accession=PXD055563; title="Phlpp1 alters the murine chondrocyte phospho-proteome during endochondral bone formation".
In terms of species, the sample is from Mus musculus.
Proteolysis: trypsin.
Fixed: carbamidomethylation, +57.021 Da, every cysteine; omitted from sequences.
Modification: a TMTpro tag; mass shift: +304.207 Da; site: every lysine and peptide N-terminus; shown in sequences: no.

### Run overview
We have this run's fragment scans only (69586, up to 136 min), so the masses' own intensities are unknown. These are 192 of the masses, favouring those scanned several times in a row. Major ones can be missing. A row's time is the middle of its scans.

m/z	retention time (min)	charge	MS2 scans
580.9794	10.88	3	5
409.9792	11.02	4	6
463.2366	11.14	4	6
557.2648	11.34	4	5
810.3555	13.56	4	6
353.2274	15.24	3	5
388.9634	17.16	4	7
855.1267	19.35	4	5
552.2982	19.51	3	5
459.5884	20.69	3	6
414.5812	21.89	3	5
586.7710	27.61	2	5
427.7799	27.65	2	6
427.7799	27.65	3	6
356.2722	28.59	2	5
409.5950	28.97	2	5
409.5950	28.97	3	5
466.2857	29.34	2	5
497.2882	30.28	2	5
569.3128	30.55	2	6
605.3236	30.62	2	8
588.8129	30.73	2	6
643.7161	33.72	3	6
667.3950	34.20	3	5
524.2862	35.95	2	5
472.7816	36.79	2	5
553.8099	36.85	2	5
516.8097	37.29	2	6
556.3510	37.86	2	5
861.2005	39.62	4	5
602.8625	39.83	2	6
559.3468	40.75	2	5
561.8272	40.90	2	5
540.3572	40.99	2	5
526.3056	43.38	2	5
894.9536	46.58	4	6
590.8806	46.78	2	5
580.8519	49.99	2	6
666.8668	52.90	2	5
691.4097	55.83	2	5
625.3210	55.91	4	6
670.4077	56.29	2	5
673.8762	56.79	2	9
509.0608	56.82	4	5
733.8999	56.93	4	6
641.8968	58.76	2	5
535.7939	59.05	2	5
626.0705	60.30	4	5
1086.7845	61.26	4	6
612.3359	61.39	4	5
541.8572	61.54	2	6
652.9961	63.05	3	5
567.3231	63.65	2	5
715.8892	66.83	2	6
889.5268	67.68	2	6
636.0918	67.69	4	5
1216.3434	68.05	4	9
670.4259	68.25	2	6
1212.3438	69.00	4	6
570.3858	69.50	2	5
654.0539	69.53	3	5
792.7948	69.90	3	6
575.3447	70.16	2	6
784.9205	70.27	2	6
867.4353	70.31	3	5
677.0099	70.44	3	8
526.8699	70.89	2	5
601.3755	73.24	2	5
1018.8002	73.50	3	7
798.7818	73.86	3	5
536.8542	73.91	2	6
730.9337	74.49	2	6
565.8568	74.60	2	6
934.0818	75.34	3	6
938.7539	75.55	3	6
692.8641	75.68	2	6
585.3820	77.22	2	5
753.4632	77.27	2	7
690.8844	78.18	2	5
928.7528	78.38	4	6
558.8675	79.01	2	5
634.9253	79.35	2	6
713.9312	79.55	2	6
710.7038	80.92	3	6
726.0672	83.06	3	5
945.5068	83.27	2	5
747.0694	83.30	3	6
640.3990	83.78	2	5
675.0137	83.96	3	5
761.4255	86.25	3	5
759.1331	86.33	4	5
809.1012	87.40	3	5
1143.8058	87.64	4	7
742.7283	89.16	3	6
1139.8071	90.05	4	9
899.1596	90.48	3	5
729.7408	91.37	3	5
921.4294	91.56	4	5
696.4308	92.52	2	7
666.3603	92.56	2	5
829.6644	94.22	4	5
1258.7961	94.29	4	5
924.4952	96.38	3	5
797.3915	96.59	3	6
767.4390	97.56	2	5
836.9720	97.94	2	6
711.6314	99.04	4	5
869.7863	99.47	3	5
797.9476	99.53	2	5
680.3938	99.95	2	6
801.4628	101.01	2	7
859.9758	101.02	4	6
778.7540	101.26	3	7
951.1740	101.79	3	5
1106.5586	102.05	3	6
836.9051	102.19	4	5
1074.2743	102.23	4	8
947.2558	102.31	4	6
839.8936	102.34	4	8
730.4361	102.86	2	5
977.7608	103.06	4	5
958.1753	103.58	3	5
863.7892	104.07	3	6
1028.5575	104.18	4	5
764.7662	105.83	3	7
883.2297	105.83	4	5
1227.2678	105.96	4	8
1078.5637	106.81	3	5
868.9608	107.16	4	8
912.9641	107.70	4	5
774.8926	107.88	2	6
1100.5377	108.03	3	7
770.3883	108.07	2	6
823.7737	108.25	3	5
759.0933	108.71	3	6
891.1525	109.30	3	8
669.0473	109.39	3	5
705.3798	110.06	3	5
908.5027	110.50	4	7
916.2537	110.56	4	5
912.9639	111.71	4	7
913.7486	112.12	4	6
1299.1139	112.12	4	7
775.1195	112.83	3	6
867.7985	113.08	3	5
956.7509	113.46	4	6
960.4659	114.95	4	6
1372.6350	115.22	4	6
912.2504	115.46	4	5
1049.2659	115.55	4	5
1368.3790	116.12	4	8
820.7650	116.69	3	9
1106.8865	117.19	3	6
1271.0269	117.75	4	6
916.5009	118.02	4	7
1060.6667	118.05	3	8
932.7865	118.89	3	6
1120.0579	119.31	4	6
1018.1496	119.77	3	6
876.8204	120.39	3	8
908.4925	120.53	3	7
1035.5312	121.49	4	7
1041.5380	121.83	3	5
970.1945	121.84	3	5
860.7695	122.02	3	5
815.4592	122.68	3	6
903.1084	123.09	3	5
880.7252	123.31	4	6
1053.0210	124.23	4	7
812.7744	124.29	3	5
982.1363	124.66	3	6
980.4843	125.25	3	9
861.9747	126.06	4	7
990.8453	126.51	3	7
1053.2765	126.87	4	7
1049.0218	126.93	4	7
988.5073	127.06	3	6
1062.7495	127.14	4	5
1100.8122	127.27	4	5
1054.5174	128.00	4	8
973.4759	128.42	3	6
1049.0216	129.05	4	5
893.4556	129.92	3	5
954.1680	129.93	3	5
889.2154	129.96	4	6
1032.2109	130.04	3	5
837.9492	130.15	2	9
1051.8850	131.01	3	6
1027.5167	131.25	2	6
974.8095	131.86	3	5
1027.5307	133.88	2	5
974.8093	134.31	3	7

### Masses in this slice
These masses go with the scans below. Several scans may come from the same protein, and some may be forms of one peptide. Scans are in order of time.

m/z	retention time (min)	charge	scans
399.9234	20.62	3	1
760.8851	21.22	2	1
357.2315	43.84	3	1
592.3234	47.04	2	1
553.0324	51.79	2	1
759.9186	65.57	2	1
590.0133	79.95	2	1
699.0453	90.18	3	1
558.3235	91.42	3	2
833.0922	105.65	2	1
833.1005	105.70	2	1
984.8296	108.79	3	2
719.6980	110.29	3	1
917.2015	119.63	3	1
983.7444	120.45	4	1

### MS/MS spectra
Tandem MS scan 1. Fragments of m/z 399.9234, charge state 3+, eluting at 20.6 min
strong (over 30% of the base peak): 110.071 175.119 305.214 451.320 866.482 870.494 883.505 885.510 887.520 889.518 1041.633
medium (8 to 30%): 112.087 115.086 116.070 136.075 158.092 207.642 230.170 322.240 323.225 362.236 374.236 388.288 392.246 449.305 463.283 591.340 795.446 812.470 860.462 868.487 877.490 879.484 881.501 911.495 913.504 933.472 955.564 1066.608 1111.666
Identified fragments: nothing assigned
Call: not identified

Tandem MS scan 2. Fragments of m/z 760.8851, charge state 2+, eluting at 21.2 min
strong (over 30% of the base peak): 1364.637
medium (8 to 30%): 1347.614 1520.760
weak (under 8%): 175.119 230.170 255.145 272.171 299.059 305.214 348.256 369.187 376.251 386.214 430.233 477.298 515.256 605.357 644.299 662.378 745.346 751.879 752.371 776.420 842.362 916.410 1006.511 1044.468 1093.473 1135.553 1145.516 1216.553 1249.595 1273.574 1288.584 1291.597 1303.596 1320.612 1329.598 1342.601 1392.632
Identified fragments: 175.119 (y1); 272.171 (y2); 386.214 (y3); 515.256 (y4); 644.299 (y5); 745.346 (y6); 916.410 (y8); 1044.468 (y9); 1145.516 (y10); 376.251 (b1); 477.298 (b2); 605.357 (b3); 662.378 (b4); 776.420 (b5); 1006.511 (b7); 1135.553 (b8); 1249.595 (b9); 255.145 (y2-NH3); 369.187 (y3-NH3); 842.362 (y7-NH3); 348.256 (a1); 751.879 (precursor-H2O 2+); 752.371 (precursor-NH3 2+); 1520.760 (precursor); 305.214 (whole tag)
Call: ATQGNTEENPR
P(correct): 99%

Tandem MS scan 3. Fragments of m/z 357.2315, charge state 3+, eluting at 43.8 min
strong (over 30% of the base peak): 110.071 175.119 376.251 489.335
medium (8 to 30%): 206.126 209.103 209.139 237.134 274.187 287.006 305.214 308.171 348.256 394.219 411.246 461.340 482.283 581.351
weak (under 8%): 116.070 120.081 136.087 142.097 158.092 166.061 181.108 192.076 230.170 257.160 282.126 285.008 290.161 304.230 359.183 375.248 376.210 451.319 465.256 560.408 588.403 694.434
Identified fragments: 175.119 (y1); 274.187 (y2); 411.246 (y3); 206.126 (y3 2+); 482.283 (y4); 581.351 (y5); 694.434 (y6); 376.251 (b1); 489.335 (b2); 588.403 (b3); 158.092 (y1-NH3); 257.160 (y2-NH3); 394.219 (y3-NH3); 465.256 (y4-NH3); 348.256 (a1); 461.340 (a2); 560.408 (a3); 181.108 (internal AH-CO); 209.103 (internal AH); 209.139 (internal HV-CO); 237.134 (internal HV); 308.171 (internal VAH); 110.071 (immonium H); 305.214 (whole tag)
Call: ALVAHVR
P(correct): 99%

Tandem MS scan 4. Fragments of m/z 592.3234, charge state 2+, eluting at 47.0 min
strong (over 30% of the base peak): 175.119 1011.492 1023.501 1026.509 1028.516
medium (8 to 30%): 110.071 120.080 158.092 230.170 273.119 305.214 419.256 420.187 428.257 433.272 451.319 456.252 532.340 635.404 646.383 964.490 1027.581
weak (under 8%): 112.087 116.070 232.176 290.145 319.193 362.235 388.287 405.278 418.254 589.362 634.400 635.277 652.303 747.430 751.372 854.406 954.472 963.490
Identified fragments: 175.119 (y1); 290.145 (y2); 652.303 (y6); 751.372 (y7); 362.235 (b1); 433.272 (b2); 532.340 (b3); 589.362 (b4); 646.383 (b5); 747.430 (b6); 158.092 (y1-NH3); 273.119 (y2-NH3); 420.187 (y3-NH3); 635.277 (y6-NH3); 405.278 (a2); 112.087 (immonium R-NH3); 120.080 (immonium F); 305.214 (whole tag)
Call: GAVGGTFDR
P(correct): 99%

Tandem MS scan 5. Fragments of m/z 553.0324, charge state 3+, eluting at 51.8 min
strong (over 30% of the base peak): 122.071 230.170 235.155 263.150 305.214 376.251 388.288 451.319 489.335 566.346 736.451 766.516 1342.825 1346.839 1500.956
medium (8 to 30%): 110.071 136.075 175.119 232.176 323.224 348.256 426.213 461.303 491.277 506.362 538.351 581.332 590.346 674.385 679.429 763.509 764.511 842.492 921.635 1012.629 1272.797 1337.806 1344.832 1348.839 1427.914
Identified fragments: 451.319 (y1); 538.351 (y2); 736.451 (y4); 376.251 (b1); 489.335 (b2); 921.635 (b3); 348.256 (a1); 305.214 (whole tag)
Call: AIKPTSK
P(correct): 99%

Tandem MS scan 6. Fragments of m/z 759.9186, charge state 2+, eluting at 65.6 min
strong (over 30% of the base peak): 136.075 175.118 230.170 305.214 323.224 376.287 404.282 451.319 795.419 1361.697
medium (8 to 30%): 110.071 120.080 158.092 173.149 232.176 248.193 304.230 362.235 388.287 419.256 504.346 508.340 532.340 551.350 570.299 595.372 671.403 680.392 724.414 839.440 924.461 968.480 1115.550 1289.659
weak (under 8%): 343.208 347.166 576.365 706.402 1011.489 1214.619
Identified fragments: 451.319 (y1); 508.340 (y2); 595.372 (y3); 724.414 (y4); 839.440 (y5); 968.480 (y6); 1115.550 (y7); 404.282 (b1); 551.350 (b2); 680.392 (b3); 795.419 (b4); 924.461 (b5); 1011.489 (b6); 706.402 (y4-H2O); 376.287 (a1); 120.080 (immonium F); 305.214 (whole tag)
Call: VFEDESGK
P(correct): 99%

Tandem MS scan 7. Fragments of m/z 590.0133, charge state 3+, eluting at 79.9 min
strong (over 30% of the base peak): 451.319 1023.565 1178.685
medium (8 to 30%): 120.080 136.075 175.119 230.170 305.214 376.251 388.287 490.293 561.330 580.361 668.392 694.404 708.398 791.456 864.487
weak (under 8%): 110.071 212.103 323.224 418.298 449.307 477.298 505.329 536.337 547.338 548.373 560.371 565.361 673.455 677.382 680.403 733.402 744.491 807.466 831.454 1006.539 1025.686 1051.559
Identified fragments: 451.319 (y1); 580.361 (y2); 694.404 (y3); 791.456 (y4); 490.293 (b2); 561.330 (b3); 708.398 (b4); 807.466 (b5); 864.487 (b6); 677.382 (y3-NH3); 680.403 (a4); 120.080 (immonium F); 305.214 (whole tag)
Call: GQAFVGLPNEK
P(correct): 99%

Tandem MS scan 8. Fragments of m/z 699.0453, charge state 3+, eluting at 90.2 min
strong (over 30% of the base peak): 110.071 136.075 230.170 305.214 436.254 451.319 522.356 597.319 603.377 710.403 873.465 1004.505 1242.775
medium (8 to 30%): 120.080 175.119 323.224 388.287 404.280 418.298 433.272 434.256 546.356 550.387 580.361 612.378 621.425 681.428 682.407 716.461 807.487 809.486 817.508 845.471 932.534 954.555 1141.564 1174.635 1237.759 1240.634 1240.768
Identified fragments: 451.319 (y1); 522.356 (y2); 621.425 (y3); 807.487 (y5); 954.555 (y6); 434.256 (b1); 597.319 (b2); 710.403 (b3); 873.465 (b4); 1004.505 (b5); 1141.564 (b6); 682.407 (a3); 845.471 (a4); 110.071 (immonium H); 120.080 (immonium F); 136.075 (immonium Y); 305.214 (whole tag)
Call: EYIYMHFGEVAK
P(correct): 99%
Probable second peptide in the scan: QLGLTDNQIQMVK (3+, m/z 699.41): 546.356 (b2); 550.387 (y2); 603.377 (b3); 681.428 (y3); 716.461 (b4); 809.486 (y4); 817.508 (b5); 932.534 (b6); 1174.635 (b8)

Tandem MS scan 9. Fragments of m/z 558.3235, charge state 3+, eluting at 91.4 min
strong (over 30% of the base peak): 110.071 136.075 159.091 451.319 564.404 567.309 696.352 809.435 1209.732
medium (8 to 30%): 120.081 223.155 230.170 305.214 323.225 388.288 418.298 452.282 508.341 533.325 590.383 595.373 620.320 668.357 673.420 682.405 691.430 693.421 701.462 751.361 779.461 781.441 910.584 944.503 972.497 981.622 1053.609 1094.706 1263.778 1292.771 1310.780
Identified fragments: 451.319 (y1); 564.404 (y2); 701.462 (y3); 452.282 (b1); 567.309 (b2); 696.352 (b3); 809.435 (b4); 972.497 (b5); 668.357 (a3); 781.441 (a4); 944.503 (a5); 110.071 (immonium H); 120.081 (immonium F); 136.075 (immonium Y); 305.214 (whole tag)
Call: FDELYHLK
P(correct): 99%

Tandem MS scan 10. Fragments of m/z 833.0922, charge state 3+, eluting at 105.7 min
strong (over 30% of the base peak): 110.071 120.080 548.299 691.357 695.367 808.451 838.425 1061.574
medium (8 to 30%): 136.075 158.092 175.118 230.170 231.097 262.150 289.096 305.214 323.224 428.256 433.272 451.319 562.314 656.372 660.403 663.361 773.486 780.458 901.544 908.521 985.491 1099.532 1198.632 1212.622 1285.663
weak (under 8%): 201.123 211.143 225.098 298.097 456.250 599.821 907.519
Identified fragments: 175.118 (y1); 262.150 (y2); 660.403 (y6); 773.486 (y7); 901.544 (y8); 1061.574 (y9); 1198.632 (y10); 599.821 (y10 2+); 1285.663 (y11); 433.272 (b1); 562.314 (b2); 691.357 (b3); 838.425 (b4); 985.491 (b5); 1099.532 (b6); 1212.622 (b7); 158.092 (y1-NH3); 663.361 (a3); 201.123 (internal LS); 225.098 (internal SH); 289.096 (internal CQ); 298.097 (internal HC); 110.071 (immonium H); 120.080 (immonium F); 305.214 (whole tag)
Call: QEEFFNLSHCQLATLISR
P(correct): 90%

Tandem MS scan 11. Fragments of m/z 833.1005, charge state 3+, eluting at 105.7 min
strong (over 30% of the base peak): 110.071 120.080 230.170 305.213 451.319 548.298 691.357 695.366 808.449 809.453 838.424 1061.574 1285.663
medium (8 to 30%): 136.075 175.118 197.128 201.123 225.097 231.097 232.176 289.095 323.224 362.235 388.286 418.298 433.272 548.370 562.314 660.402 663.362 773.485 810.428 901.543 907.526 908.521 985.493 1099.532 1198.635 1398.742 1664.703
Same precursor as scan 10 and at about the same time. The peaks in common include that scan's b6, y1, y6, y7, y8, y9, y10 and y11.
Identified fragments: 175.118 (y1); 660.402 (y6); 773.485 (y7); 901.543 (y8); 1061.574 (y9); 1198.635 (y10); 1285.663 (y11); 1398.742 (y12); 433.272 (b1); 562.314 (b2); 691.357 (b3); 838.424 (b4); 985.493 (b5); 1099.532 (b6); 663.362 (a3); 810.428 (a4); 201.123 (internal LS); 225.097 (internal SH); 289.095 (internal CQ); 110.071 (immonium H); 120.080 (immonium F); 305.213 (whole tag)
Call: QEEFFNLSHCQLATLISR
P(correct): 99%

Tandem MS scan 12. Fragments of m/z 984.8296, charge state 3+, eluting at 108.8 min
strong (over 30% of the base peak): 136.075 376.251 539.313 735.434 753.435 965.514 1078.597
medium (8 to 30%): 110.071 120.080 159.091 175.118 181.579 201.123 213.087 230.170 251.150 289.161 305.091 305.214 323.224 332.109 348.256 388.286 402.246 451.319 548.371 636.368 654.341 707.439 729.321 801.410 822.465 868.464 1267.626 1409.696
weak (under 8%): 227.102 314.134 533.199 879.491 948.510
Identified fragments: 175.118 (y1); 289.161 (y3); 402.246 (y4); 753.435 (y7); 868.464 (y8); 965.514 (y9); 1078.597 (y10); 1409.696 (y13); 376.251 (b1); 539.313 (b2); 636.368 (b3); 735.434 (b4); 822.465 (b5); 879.491 (b6); 1267.626 (b9); 348.256 (a1); 707.439 (a4); 201.123 (internal LS); 213.087 (internal PD); 251.150 (internal IH); 305.091 (internal SGC); 314.134 (internal PDT); 332.109 (internal SED); 110.071 (immonium H); 136.075 (immonium Y); 305.214 (whole tag)
Call: AYPVSGCLDYLSEDLPDTIHIGGR
P(correct): 99%

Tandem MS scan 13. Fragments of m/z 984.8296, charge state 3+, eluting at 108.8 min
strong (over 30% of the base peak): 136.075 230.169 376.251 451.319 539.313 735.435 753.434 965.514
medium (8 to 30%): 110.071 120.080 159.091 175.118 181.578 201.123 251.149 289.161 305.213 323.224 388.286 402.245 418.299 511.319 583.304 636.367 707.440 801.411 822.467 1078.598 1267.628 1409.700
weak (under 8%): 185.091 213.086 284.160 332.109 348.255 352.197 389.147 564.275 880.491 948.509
The same precursor as scan 12 and at about the same time. Shared peaks include that scan's b9, y1, y3, y4, y7, y9, y10 and y13.
Identified fragments: 175.118 (y1); 289.161 (y3); 402.245 (y4); 753.434 (y7); 965.514 (y9); 1078.598 (y10); 1409.700 (y13); 376.251 (b1); 539.313 (b2); 636.367 (b3); 735.435 (b4); 822.467 (b5); 1267.628 (b9); 348.255 (a1); 511.319 (a2); 707.440 (a4); 185.091 (internal PD-CO); 201.123 (internal LS); 213.086 (internal PD); 251.149 (internal IH); 284.160 (internal PVS); 332.109 (internal SED); 352.197 (internal TIH); 389.147 (internal CLD); 564.275 (internal PDTIH); 110.071 (immonium H); 136.075 (immonium Y); 305.213 (whole tag)
Call: AYPVSGCLDYLSEDLPDTIHIGGR
P(correct): 99%

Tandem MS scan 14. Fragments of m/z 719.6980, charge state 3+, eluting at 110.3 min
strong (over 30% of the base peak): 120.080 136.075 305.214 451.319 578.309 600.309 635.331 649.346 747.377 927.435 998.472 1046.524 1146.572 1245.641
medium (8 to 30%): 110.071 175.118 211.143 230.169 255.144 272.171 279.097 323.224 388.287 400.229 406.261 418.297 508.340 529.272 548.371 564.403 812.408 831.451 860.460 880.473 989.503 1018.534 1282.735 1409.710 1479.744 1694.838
Identified fragments: 175.118 (y1); 272.171 (y2); 400.229 (y3); 529.272 (y4); 600.309 (y5); 747.377 (y6); 860.460 (y7); 989.503 (y8); 1046.524 (y9); 406.261 (b1); 578.309 (b3); 649.346 (b4); 812.408 (b5); 927.435 (b6); 998.472 (b7); 255.144 (y2-NH3); 279.097 (internal YD); 120.080 (immonium F); 136.075 (immonium Y); 305.214 (whole tag)
Call: TGDAYDAIGELFAEQPR
P(correct): 99%

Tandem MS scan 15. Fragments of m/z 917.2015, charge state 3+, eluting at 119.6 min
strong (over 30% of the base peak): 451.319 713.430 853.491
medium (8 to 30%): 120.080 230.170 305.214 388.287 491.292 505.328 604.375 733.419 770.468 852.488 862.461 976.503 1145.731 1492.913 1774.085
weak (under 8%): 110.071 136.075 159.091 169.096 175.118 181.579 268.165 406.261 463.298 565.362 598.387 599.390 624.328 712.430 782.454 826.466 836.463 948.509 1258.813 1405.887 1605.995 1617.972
Identified fragments: 175.118 (y1); 713.430 (y7); 1145.731 (y8); 1258.813 (y9); 1405.887 (y10); 1492.913 (y11); 1605.995 (y12); 1774.085 (y14); 491.292 (b1); 604.375 (b2); 733.419 (b3); 862.461 (b4); 976.503 (b5); 463.298 (a1); 948.509 (a5); 169.096 (internal PA); 268.165 (internal PGI); 120.080 (immonium F); 159.091 (immonium W); 305.214 (whole tag)
Call: WIEENPALSFLKPGILTGR
P(correct): 99%

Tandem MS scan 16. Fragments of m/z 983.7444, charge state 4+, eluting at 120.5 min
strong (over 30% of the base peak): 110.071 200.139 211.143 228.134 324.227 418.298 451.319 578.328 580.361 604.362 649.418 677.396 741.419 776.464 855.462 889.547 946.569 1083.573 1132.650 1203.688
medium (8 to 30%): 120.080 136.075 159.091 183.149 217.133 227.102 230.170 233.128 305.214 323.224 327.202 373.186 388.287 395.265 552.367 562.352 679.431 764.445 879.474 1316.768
Identified fragments: 451.319 (y1); 552.367 (y2); 649.418 (y3); 764.445 (y4); 879.474 (y5); 418.298 (b1); 578.328 (b2); 677.396 (b3); 776.464 (b4); 889.547 (b5); 946.569 (b6); 227.102 (internal PE); 373.186 (internal PFQ); 120.080 (immonium F); 136.075 (immonium Y); 159.091 (immonium W); 305.214 (whole tag)
Call: LCVVLGPYGPEWQENPYPFQCTIDDPTK
P(correct): 90%

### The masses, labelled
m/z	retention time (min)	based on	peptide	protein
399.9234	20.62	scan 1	unassigned	-
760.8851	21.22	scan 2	ATQGNTEENPR	Dido1
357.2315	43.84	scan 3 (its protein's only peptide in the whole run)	ALVAHVR	Med23 (rests on one peptide)
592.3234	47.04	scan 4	GAVGGTFDR	Coasy
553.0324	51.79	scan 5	AIKPTSK	Dido1
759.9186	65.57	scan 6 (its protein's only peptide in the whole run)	VFEDESGK	Dtd1 (rests on one peptide)
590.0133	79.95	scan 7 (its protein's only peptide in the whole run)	GQAFVGLPNEK	Rnpc3 (rests on one peptide)
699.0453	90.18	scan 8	EYIYMHFGEVAK	Keap1
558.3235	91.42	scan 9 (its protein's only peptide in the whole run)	FDELYHLK	Dlgap4 (rests on one peptide)
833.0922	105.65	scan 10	QEEFFNLSHCQLATLISR	Keap1
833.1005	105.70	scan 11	QEEFFNLSHCQLATLISR	Keap1
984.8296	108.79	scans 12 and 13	AYPVSGCLDYLSEDLPDTIHIGGR	Dido1
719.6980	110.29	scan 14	TGDAYDAIGELFAEQPR	Snx18
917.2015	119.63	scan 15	WIEENPALSFLKPGILTGR	Rigi
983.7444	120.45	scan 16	LCVVLGPYGPEWQENPYPFQCTIDDPTK	Snx18

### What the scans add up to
- Scans 2, 5, 12 and 13: 3 peptides of Death-inducer obliterator 1 (Dido1, Q8C9B9). These scans cover residues 15-21, 239-249 and 1068-1091 of its 2256 residues.
- Scans 8, 10 and 11: 2 peptides of Kelch-like ECH-associated protein 1 (Keap1, Q9Z2X8). These scans cover residues 205-234 of its 624 residues.
- Scans 14 and 16: 2 peptides of Sorting nexin (Snx18, Q8C788). These scans cover residues 249-276 and 487-503 of its 615 residues.